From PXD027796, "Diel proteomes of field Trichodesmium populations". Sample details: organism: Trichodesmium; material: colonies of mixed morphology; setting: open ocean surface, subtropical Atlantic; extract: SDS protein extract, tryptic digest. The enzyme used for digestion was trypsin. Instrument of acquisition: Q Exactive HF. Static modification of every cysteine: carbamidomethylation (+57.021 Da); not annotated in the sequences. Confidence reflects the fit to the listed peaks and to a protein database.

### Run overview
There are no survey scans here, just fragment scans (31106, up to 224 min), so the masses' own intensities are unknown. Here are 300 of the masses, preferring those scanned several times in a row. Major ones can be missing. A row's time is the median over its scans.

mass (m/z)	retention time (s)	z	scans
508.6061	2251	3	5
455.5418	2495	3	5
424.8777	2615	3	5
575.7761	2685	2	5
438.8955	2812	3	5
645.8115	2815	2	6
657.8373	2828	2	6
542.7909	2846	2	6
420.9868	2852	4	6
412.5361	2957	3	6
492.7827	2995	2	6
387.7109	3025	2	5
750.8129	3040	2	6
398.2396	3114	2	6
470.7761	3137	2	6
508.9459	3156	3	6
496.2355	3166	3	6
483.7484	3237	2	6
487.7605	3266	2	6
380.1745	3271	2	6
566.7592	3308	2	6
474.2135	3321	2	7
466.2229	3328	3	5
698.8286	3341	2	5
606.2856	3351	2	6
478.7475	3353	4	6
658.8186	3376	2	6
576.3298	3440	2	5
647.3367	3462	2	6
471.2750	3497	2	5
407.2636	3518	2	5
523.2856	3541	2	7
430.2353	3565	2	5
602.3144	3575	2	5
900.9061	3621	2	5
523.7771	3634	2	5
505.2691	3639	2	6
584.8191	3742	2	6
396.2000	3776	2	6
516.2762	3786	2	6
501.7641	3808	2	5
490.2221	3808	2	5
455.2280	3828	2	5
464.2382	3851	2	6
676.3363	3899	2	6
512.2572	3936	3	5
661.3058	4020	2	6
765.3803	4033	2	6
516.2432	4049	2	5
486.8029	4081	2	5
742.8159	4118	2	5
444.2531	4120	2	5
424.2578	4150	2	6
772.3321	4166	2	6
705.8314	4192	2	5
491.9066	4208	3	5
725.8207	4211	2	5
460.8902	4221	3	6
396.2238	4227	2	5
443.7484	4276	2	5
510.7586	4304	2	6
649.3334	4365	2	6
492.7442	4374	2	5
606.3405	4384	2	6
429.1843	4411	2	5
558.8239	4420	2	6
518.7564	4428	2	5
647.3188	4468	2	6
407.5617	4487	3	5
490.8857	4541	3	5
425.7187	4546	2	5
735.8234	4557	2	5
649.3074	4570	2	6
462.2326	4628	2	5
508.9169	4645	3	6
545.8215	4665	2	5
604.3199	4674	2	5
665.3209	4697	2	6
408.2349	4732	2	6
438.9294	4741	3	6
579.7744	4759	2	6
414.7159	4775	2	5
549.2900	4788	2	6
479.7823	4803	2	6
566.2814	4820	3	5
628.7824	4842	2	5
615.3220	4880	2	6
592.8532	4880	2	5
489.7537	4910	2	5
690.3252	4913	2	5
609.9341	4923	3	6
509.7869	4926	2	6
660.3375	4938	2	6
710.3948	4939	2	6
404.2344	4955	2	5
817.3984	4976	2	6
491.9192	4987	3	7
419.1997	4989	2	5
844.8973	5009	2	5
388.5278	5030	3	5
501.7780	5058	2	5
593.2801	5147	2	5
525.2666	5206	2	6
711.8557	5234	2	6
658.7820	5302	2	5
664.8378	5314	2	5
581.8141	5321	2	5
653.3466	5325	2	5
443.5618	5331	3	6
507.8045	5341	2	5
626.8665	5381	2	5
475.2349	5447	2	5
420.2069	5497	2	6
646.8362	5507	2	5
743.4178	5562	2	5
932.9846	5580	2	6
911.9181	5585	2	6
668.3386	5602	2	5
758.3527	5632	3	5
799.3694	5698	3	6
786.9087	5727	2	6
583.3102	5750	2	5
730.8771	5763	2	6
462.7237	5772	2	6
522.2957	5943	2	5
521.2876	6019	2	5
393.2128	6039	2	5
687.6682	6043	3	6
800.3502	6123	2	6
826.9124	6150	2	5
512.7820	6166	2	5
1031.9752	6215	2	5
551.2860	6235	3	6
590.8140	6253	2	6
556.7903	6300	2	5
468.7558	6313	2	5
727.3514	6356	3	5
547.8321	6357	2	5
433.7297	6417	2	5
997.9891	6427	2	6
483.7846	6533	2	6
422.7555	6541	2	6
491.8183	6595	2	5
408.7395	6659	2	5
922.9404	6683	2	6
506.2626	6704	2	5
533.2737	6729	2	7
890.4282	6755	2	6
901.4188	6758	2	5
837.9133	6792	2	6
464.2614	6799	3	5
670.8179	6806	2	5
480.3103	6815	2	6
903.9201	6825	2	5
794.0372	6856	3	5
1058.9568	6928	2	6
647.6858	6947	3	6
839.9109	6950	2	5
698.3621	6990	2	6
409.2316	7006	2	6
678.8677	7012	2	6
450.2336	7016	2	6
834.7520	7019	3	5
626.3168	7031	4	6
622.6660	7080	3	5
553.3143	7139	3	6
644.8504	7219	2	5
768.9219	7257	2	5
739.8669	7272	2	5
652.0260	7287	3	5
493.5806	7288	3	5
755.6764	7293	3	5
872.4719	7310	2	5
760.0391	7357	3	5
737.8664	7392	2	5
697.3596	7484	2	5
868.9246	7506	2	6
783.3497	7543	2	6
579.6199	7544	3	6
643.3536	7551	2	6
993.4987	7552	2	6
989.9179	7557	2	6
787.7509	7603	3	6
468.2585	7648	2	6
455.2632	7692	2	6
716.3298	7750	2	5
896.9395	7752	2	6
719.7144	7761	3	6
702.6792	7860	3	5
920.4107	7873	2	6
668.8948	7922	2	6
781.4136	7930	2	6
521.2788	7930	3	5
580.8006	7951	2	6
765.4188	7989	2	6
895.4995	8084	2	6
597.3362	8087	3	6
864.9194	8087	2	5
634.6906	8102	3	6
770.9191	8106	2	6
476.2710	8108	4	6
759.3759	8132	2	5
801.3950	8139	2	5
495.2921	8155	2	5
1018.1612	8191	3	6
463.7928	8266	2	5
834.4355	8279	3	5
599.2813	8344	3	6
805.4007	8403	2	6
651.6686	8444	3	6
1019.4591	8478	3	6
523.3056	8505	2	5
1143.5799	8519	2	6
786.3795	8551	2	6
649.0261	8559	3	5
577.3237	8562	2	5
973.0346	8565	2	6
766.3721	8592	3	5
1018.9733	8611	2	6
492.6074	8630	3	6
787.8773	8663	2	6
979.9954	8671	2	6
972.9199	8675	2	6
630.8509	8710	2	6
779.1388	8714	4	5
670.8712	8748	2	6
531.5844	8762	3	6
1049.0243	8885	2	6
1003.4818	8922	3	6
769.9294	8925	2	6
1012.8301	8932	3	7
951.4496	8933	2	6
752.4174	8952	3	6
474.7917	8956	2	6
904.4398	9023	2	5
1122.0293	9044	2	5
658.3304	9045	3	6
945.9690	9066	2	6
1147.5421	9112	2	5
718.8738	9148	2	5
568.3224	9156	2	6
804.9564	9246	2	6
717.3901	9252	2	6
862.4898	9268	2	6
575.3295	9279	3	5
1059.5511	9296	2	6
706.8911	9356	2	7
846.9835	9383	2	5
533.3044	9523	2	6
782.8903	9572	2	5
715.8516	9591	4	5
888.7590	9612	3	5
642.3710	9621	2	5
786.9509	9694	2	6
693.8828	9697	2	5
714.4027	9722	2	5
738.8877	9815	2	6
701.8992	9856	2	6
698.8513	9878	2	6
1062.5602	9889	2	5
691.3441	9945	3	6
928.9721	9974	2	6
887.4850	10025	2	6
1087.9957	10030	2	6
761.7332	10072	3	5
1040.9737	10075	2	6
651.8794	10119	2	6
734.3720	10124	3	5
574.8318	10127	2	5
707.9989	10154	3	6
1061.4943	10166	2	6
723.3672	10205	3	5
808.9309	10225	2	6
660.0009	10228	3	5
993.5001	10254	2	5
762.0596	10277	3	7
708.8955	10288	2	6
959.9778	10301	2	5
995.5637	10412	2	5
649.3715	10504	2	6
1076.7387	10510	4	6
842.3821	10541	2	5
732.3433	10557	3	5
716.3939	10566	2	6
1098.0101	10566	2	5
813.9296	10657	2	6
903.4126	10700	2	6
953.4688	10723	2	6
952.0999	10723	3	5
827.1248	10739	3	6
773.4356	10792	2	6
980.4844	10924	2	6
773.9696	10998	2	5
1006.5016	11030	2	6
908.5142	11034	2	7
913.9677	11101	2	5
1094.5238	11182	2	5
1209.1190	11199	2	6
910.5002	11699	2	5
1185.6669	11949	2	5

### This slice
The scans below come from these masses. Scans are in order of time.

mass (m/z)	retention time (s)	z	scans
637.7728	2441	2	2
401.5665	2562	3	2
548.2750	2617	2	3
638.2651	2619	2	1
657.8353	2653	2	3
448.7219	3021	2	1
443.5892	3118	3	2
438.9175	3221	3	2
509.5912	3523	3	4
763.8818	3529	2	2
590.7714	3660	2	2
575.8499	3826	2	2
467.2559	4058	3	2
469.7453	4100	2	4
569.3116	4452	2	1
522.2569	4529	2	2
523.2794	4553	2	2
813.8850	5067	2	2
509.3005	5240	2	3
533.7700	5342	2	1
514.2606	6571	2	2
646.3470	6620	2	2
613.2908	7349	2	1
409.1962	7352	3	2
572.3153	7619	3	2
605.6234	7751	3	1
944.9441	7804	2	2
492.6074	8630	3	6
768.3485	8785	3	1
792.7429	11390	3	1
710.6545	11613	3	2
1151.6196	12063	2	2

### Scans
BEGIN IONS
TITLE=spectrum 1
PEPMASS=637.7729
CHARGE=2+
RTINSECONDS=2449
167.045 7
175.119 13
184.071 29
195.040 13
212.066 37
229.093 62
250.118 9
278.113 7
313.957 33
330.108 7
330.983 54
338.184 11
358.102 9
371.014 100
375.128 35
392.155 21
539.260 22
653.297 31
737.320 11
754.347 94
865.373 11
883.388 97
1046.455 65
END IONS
Call: NNYETNSNYR
How sure: confident
Peak annotations:
175.119,y1
338.184,y2
539.260,y4
653.297,y5
754.347,y6
883.388,y7
1046.455,y8
229.093,b2
392.155,b3
737.320,y6-NH3
865.373,y7-H2O
212.066,b2-NH3
375.128,b3-NH3
250.118,int NY-CO
278.113,int NY

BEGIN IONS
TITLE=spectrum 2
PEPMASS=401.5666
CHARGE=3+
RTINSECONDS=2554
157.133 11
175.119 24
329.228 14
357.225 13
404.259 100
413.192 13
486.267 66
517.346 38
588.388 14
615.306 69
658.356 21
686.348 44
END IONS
Call: RTVEEAITKR
How sure: confident
Peak annotations:
175.119,y1
404.259,y3
517.346,y4
588.388,y5
357.225,b3
486.267,b4
615.306,b5
686.348,b6
329.228,a3
658.356,a6

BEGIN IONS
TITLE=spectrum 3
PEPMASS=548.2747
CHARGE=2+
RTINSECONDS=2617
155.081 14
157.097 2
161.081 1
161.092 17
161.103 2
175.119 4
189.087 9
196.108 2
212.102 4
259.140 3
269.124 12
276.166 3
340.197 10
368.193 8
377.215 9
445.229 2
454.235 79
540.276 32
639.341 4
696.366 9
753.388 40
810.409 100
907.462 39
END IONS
Call: TSPGGGVYTTR
How sure: confident
Peak annotations:
175.119,y1
276.166,y2
377.215,y3
540.276,y4
639.341,y5
696.366,y6
753.388,y7
810.409,y8
907.462,y9
454.235,y9^2
189.087,b2
259.140,y2-NH3
368.193,y7-H2O^2
445.229,y9-H2O^2
161.092,a2
155.081,int PG
157.097,int GV
212.102,int PGG
269.124,int PGGG

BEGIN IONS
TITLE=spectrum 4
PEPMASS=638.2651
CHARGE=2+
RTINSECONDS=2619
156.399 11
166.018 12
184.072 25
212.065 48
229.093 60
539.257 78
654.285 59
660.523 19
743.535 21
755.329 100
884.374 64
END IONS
Compared with scan 1, this peptide measures about 0.98 Da heavier. The peaks in common include scan 1's b2 and y4. Shifted by that mass: scan 1's y5 to 654.285, y6 to 755.329, y7 to 884.374.
Call: NNYETN(deam)SNYR
How sure: confident
Peak annotations:
539.257,y4
654.285,y5
755.329,y6
884.374,y7
229.093,b2
212.065,b2-NH3

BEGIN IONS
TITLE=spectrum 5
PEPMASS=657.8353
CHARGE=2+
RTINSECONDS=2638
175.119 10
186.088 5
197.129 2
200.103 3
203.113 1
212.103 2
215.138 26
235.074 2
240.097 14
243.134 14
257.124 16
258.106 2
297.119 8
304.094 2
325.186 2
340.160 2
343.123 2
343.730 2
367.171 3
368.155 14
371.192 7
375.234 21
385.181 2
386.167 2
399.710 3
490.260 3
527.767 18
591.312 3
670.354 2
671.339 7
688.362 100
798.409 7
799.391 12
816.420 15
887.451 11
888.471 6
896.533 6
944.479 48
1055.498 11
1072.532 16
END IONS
Call: LEQGAQPTDTVR
How sure: confident
Peak annotations:
175.119,y1
375.234,y3
490.260,y4
591.312,y5
688.362,y6
816.420,y7
887.451,y8
944.479,y9
1072.532,y10
243.134,b2
371.192,b3
670.354,y6-H2O
671.339,y6-NH3
798.409,y7-H2O
799.391,y7-NH3
399.710,y7-H2O^2
527.767,y10-H2O^2
215.138,a2
186.088,int QG
200.103,int AQ
240.097,int EQ-H2O
257.124,int QGA
258.106,int EQ
385.181,int QGAQ
386.167,int EQGA

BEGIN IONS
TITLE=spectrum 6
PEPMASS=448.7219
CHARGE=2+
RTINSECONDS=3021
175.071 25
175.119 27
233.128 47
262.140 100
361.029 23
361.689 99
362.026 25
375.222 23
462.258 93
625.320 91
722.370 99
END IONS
Call: SSPYSIDK
How sure: confident
Peak annotations:
262.140,y2
375.222,y3
462.258,y4
625.320,y5
722.370,y6
361.689,y6^2
175.071,b2

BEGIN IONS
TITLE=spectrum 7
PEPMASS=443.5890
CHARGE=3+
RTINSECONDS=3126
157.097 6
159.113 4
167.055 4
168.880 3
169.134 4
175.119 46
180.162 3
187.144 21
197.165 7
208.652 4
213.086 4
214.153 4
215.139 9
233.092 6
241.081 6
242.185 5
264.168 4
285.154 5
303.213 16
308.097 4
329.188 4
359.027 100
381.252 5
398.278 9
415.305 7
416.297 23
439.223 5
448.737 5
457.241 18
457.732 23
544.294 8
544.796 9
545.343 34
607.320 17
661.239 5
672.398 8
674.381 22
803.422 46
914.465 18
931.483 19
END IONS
Call: unassigned

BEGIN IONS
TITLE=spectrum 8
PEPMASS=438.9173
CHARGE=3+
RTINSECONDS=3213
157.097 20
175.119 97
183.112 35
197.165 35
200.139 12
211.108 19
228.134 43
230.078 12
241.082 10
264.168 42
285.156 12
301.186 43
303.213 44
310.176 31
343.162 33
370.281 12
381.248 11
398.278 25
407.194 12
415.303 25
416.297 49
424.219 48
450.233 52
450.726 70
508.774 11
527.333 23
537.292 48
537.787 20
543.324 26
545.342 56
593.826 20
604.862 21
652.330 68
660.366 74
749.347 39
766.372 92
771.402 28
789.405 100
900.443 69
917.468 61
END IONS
Call: KLGVQEDELKR
How sure: confident
Peak annotations:
175.119,y1
303.213,y2
416.297,y3
545.342,y4
660.366,y5
789.405,y6
917.468,y7
508.774,y8^2
537.292,y9^2
593.826,y10^2
398.278,b4
450.233,b8^2
200.139,y3-NH3^2
527.333,y4-H2O
264.168,y4-H2O^2
771.402,y6-H2O
900.443,y7-NH3
450.726,y7-NH3^2
381.248,b4-NH3
370.281,a4
157.097,int GV
228.134,int VQ
285.156,int GVQ

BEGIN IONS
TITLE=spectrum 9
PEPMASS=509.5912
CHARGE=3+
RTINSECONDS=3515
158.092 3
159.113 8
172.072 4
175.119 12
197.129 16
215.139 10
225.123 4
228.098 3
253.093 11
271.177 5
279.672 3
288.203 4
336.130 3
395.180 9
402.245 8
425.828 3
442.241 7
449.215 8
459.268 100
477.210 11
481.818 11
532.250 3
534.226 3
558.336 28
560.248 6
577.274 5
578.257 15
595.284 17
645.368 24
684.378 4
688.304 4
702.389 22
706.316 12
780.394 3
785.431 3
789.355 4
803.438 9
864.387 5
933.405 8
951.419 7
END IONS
Call: EIDHTQTGSVGNLR
How sure: confident
Peak annotations:
175.119,y1
288.203,y2
402.245,y3
459.268,y4
558.336,y5
279.672,y5^2
645.368,y6
702.389,y7
803.438,y8
158.092,y1-NH3
271.177,y2-NH3
442.241,y4-NH3
684.378,y7-H2O
785.431,y8-H2O
225.123,b2-H2O
477.210,b4-H2O
578.257,b5-H2O
706.316,b6-H2O
864.387,b8-H2O
951.419,b9-H2O
215.139,a2
172.072,int GN
253.093,int DH

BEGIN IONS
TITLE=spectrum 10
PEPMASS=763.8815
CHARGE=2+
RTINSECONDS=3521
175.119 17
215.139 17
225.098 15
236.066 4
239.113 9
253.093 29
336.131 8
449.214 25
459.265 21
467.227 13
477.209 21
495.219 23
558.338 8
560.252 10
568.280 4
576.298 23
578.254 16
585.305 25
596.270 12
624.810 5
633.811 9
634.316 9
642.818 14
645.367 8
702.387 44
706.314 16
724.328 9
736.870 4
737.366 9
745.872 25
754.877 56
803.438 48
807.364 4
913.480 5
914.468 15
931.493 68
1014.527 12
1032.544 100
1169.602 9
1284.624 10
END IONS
The same neutral mass as scan 9, in a different charge state and at about the same time. The peaks in common include scan 9's y1, y4, y5, y6, y7 and y8.
Call: EIDHTQTGSVGNLR
How sure: confident
Peak annotations:
175.119,y1
459.265,y4
558.338,y5
645.367,y6
702.387,y7
803.438,y8
931.493,y9
1032.544,y10
1169.602,y11
585.305,y11^2
1284.624,y12
642.818,y12^2
495.219,b4
596.270,b5
724.328,b6
913.480,y9-H2O
914.468,y9-NH3
1014.527,y10-H2O
576.298,y11-H2O^2
633.811,y12-H2O^2
477.209,b4-H2O
578.254,b5-H2O
706.314,b6-H2O
807.364,b7-H2O
215.139,a2
467.227,a4
754.877,p-H2O^2
225.098,int DH-CO
239.113,int HT
253.093,int DH
634.316,y12-H2O^2 M+1

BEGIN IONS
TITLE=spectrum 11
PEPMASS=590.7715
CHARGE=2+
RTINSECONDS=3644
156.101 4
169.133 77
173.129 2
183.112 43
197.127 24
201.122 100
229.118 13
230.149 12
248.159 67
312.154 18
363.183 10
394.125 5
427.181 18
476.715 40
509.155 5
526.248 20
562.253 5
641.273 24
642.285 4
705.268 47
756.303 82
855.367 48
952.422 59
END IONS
Call: EVPVDDYDTK
How sure: confident
Peak annotations:
248.159,y2
363.183,y3
526.248,y4
641.273,y5
756.303,y6
855.367,y7
952.422,y8
476.715,y8^2
229.118,b2
230.149,y2-H2O
201.122,a2
169.133,int VP-CO
197.127,int VP
312.154,int PVD
394.125,int DDY
427.181,int PVDD
705.268,int PVDDYD

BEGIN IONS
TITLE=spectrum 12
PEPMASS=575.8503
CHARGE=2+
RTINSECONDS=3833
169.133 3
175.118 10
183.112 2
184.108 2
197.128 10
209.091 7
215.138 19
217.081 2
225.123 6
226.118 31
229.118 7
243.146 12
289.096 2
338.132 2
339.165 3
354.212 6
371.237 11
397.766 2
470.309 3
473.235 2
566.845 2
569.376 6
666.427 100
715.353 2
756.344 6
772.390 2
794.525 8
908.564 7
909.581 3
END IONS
Call: ELNKPVVPVR
How sure: possible
Competing matches: EINKPVVPVR [possible]
Mass alone cannot separate the I and L versions.
Peak annotations (first sequence):
175.118,y1
371.237,y3
470.309,y4
569.376,y5
666.427,y6
794.525,y7
397.766,y7^2
908.564,y8
354.212,y3-NH3
225.123,b2-H2O
339.165,b3-H2O
215.138,a2
566.845,p-H2O^2
169.133,int PV-CO
197.128,int PV
243.146,int NK

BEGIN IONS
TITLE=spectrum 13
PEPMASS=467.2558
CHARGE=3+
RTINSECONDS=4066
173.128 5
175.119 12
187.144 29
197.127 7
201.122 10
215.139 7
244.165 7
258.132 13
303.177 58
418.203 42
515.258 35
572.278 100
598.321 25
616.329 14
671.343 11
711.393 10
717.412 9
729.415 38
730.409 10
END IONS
Call: KEVTASLVGPDAGR
How sure: confident
Peak annotations:
175.119,y1
303.177,y3
418.203,y4
515.258,y5
258.132,y5^2
572.278,y6
671.343,y7
616.329,b6
729.415,b7
598.321,b6-H2O
173.128,int VT-CO
201.122,int VT

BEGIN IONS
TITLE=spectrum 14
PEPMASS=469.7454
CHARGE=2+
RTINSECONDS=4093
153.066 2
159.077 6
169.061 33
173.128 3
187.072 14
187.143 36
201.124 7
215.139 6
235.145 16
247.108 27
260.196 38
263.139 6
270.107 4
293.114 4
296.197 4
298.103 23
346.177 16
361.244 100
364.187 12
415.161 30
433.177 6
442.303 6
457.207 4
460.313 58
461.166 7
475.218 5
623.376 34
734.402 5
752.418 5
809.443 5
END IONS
Call: EGEYVTIK
How sure: confident
Peak annotations:
260.196,y2
361.244,y3
460.313,y4
623.376,y5
752.418,y6
809.443,y7
187.072,b2
442.303,y4-H2O
734.402,y6-H2O
169.061,b2-H2O
298.103,b3-H2O
461.166,b4-H2O
159.077,a2
173.128,int VT-CO
187.143,int TI-CO
201.124,int VT
215.139,int TI
235.145,int YV-CO
263.139,int YV
293.114,int EY
346.177,int YVT-H2O
364.187,int YVT

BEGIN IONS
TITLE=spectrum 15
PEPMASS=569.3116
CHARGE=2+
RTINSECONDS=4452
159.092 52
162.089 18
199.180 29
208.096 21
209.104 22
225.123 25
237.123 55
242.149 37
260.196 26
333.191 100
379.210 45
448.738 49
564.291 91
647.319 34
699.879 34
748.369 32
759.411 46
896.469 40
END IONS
Call: LQHANLQWK
How sure: probable
Peak annotations:
333.191,y2
759.411,y6
896.469,y7
448.738,y7^2
242.149,b2
379.210,b3
564.291,b5
225.123,b2-NH3
209.104,int HA
159.092,imm. W

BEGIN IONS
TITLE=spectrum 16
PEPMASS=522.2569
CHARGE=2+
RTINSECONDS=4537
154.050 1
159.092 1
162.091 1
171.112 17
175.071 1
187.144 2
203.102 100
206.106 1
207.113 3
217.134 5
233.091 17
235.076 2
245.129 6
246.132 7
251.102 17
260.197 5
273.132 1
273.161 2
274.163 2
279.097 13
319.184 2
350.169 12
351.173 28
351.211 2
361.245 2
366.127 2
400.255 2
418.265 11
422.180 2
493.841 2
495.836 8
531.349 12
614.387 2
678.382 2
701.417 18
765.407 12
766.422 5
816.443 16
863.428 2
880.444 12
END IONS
Call: YDSM(ox)LGTLK
How sure: confident
Peak annotations:
260.197,y2
361.245,y3
418.265,y4
531.349,y5
678.382,y6
765.407,y7
880.444,y8
279.097,b2
366.127,b3
400.255,y4-H2O
614.387,y6-CH4SO
701.417,y7-CH4SO
816.443,y8-CH4SO
863.428,y8-NH3
251.102,a2

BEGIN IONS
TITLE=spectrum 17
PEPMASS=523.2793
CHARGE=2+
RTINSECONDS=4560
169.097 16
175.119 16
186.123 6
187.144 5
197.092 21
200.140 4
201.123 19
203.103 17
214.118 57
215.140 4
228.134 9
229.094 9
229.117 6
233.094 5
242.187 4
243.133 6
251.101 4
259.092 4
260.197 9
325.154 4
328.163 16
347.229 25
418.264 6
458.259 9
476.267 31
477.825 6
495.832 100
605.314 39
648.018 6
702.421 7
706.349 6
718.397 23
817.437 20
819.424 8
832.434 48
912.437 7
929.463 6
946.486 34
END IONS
Call: VNNLEESLK
How sure: confident
Peak annotations:
260.197,y2
347.229,y3
476.267,y4
605.314,y5
718.397,y6
832.434,y7
946.486,y8
214.118,b2
328.163,b3
242.187,y2-H2O
458.259,y4-H2O
929.463,y8-NH3
197.092,b2-NH3
186.123,a2
200.140,int NL-CO
201.123,int SL
215.140,int LE-CO
228.134,int NL
229.094,int NN
243.133,int LE
259.092,int EE

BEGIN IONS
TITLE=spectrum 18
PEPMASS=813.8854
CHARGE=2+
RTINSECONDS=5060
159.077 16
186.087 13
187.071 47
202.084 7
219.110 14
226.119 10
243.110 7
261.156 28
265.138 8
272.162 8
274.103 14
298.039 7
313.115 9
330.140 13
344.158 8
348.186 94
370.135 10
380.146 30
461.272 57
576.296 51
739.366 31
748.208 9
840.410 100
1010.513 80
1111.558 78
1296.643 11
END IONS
Call: none found

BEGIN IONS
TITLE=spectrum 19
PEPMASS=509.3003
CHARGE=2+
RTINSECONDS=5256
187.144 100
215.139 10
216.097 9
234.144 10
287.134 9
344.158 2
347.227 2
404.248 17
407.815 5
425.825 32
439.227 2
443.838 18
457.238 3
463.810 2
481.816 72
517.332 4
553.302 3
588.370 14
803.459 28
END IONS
Call: TISQALGISK
How sure: probable
Peak annotations:
234.144,y2
347.227,y3
404.248,y4
517.332,y5
588.370,y6
803.459,y8
215.139,b2
187.144,a2
216.097,int SQ
287.134,int SQA

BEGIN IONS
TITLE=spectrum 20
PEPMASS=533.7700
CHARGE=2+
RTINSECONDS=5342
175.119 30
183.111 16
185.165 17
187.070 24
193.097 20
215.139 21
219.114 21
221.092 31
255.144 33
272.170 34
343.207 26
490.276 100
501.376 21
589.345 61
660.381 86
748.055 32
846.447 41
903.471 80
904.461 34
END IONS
Call: YGGEAVFAPR
How sure: confident
Peak annotations:
175.119,y1
272.170,y2
343.207,y3
490.276,y4
589.345,y5
660.381,y6
846.447,y8
903.471,y9
221.092,b2
255.144,y2-NH3
193.097,a2
187.070,int GE
219.114,int FA

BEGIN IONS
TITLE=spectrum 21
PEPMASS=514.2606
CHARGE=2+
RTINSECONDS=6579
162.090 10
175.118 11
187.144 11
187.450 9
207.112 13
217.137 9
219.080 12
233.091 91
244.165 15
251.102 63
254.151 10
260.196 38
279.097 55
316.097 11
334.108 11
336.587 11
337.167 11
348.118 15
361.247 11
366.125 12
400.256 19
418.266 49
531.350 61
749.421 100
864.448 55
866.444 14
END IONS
Against scan 16, the neutral mass is about 15.99 Da lighter. Shared peaks include that scan's b2, b3, y2, y3, y4 and y5. Shifted by that mass: scan 16's y7 to 749.421, y8 to 864.448.
Call: YDSMLGTLK
How sure: confident
Peak annotations:
260.196,y2
361.247,y3
418.266,y4
531.350,y5
749.421,y7
864.448,y8
279.097,b2
366.125,b3
400.256,y4-H2O
348.118,b3-H2O
251.102,a2
219.080,int SM
316.097,int DSM-H2O
334.108,int DSM

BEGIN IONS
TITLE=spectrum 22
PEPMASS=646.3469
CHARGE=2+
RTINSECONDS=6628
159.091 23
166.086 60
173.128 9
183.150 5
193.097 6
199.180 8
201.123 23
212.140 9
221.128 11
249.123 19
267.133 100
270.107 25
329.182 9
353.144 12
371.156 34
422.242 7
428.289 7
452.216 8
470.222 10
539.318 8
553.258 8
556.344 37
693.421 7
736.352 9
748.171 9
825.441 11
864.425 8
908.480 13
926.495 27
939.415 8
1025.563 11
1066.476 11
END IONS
Call: KVTVQPGDTVTF
How sure: confident
Peak annotations:
166.086,y1
267.133,y2
736.352,y7
864.425,y8
428.289,b4
556.344,b5
825.441,b8
926.495,b9
1025.563,b10
249.123,y2-H2O
539.318,b5-NH3
908.480,b9-H2O
173.128,int VT-CO
201.123,int VT
270.107,int PGD
329.182,int TVQ
371.156,int PGDT
470.222,int PGDTV

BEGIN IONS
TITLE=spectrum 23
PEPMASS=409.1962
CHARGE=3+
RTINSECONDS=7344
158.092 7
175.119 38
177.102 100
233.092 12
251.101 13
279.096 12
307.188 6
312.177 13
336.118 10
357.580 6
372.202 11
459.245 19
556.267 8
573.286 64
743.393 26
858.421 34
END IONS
Call: GFYDGLNFHR
How sure: confident
Peak annotations:
175.119,y1
312.177,y2
459.245,y3
573.286,y4
743.393,y6
372.202,y6^2
858.421,y7
158.092,y1-NH3
556.267,y4-NH3
177.102,a2
251.101,int YD-CO
279.096,int YD
336.118,int YDG

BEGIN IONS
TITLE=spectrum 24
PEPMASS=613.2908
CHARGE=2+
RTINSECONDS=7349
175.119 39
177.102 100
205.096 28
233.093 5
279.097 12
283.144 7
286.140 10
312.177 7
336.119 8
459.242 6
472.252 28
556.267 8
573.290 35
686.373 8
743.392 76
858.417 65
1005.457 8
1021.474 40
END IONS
The same neutral mass as scan 23, in a different charge state and at about the same time. Shared peaks include that scan's y1, y2, y3, y4, y6 and y7.
Call: GFYDGLNFHR
How sure: confident
Peak annotations:
175.119,y1
312.177,y2
459.242,y3
573.290,y4
686.373,y5
743.392,y6
858.417,y7
1021.474,y8
205.096,b2
556.267,y4-NH3
177.102,a2
279.097,int YD
286.140,int DGL
336.119,int YDG

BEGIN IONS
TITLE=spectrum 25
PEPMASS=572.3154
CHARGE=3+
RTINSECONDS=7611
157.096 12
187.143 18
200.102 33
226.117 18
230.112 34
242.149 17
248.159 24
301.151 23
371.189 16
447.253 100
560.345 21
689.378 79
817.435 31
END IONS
Call: VGSITQAQLQEIAQTK
How sure: probable
Peak annotations:
248.159,y2
447.253,y4
689.378,y6
817.435,y7
157.096,b2
226.117,b3-H2O
200.102,int QA
230.112,int TQ
242.149,int QL
301.151,int TQA
371.189,int LQE

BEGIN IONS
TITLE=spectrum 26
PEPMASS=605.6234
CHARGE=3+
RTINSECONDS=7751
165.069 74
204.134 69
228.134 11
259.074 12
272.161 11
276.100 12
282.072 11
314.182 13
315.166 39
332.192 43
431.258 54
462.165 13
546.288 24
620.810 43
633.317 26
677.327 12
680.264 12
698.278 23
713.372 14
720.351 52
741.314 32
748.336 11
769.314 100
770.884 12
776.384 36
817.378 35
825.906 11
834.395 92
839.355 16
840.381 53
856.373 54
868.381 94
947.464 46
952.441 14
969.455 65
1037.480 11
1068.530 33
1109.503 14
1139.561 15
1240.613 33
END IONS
Call: no peptide assigned

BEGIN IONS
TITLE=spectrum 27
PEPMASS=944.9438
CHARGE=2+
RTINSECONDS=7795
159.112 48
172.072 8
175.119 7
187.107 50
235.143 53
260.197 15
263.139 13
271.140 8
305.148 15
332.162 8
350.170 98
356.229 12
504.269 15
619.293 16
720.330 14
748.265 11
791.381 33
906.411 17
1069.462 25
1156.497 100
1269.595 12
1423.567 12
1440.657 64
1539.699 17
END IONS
Call: SVYVGNLSYDATDEDLK
How sure: confident
Peak annotations:
260.197,y2
504.269,y4
619.293,y5
720.330,y6
791.381,y7
906.411,y8
1069.462,y9
1156.497,y10
1269.595,y11
1440.657,y13
1539.699,y14
187.107,b2
350.170,b3
332.162,b3-H2O
159.112,a2
172.072,int GN
235.143,int VY-CO
263.139,int VY
271.140,int VGN

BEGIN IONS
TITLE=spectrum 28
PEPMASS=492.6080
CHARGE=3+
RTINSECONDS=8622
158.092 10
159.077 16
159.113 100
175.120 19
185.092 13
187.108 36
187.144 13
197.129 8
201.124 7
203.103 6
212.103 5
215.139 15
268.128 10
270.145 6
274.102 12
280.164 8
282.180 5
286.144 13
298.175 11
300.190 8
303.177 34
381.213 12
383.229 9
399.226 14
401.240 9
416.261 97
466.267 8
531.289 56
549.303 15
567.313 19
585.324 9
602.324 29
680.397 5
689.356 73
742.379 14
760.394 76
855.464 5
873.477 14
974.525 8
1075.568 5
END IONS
Call: not identified

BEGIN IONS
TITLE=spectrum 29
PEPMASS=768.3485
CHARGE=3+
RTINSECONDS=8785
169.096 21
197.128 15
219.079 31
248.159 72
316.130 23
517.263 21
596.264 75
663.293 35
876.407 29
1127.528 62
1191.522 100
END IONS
Call: AM(ox)FNDGVLTFPAM(ox)NVNDADTK
How sure: probable
Peak annotations:
248.159,y2
663.293,y6
876.407,y8
1191.522,y11
596.264,y11^2
219.079,b2
1127.528,y11-CH4SO
169.096,int PA
316.130,int PAM(ox)

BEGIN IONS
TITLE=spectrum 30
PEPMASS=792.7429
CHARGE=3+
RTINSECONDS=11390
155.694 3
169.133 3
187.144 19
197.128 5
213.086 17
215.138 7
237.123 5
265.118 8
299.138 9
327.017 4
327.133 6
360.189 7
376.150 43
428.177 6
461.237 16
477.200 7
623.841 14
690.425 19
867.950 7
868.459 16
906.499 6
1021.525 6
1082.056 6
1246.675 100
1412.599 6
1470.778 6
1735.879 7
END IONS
Call: LTYYTPDYIPKDTDLLAAFR
How sure: probable
Peak annotations:
690.425,y6
906.499,y8
1021.525,y9
1246.675,y11
623.841,y11^2
867.950,y15^2
215.138,b2
197.128,b2-H2O
360.189,b3-H2O
187.144,a2
213.086,int PD
237.123,int TY-CO
265.118,int TY
299.138,int YY-CO
327.133,int YY
376.150,int PDY
428.177,int TYY

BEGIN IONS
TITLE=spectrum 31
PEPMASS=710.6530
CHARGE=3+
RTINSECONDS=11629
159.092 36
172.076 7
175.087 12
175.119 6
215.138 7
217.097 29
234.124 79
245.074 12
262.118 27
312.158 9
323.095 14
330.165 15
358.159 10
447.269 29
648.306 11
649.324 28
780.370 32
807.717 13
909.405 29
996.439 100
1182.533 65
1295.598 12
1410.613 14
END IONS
Call: NFDELTDLWGEM(ox)SDSAKR
How sure: probable
Peak annotations:
175.119,y1
996.439,y9
1182.533,y10
1295.598,y11
648.306,y11^2
1410.613,y12
262.118,b2
234.124,a2
215.138,int LT
245.074,int DE
330.165,int LTD
358.159,int DEL
159.092,imm. W

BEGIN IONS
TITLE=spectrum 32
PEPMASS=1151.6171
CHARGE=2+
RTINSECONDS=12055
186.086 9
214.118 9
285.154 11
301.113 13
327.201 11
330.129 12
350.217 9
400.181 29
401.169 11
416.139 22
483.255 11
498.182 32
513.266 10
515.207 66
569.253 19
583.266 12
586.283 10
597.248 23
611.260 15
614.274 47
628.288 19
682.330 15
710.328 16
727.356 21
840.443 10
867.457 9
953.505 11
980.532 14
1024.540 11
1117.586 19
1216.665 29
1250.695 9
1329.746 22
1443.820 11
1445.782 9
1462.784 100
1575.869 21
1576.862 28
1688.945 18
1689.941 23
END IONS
Call: VDDANVIIPDILASNGVIHVID
How sure: probable
Peak annotations:
483.255,y4
953.505,y9
1024.540,y10
1250.695,y12
1462.784,y14
1575.869,y15
1688.945,y16
330.129,b3
401.169,b4
515.207,b5
614.274,b6
727.356,b7
840.443,b8
498.182,b5-NH3
597.248,b6-NH3
710.328,b7-NH3
586.283,a6
186.086,int AN
214.118,int NV
285.154,int ANV
301.113,int DAN
327.201,int NVI
350.217,int VIH
400.181,int DANV
416.139,int DDAN
1576.862,y15 M+1
1689.941,y16 M+1

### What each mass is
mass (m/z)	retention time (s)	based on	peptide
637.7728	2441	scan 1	NNYETNSNYR
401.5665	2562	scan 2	RTVEEAITKR
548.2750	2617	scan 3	TSPGGGVYTTR
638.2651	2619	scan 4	NNYETN(deam)SNYR
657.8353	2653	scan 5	LEQGAQPTDTVR
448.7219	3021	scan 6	SSPYSIDK
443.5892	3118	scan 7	unlabelled
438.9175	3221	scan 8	KLGVQEDELKR
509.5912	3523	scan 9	EIDHTQTGSVGNLR
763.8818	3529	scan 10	EIDHTQTGSVGNLR
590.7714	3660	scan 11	EVPVDDYDTK
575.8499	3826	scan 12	ELNKPVVPVR (I or L uncertain)
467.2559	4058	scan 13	KEVTASLVGPDAGR
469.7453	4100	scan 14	EGEYVTIK
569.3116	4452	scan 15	LQHANLQWK
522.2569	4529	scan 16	YDSM(ox)LGTLK
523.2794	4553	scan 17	VNNLEESLK
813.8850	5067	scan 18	unlabelled
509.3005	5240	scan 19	TISQALGISK
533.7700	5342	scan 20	YGGEAVFAPR
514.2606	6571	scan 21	YDSMLGTLK
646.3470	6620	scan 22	KVTVQPGDTVTF
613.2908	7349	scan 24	GFYDGLNFHR
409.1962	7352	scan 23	GFYDGLNFHR
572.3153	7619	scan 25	VGSITQAQLQEIAQTK
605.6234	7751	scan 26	unlabelled
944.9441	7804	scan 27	SVYVGNLSYDATDEDLK
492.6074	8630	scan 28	unlabelled
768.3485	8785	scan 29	AM(ox)FNDGVLTFPAM(ox)NVNDADTK
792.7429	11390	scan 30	LTYYTPDYIPKDTDLLAAFR
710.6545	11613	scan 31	NFDELTDLWGEM(ox)SDSAKR
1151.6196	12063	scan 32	VDDANVIIPDILASNGVIHVID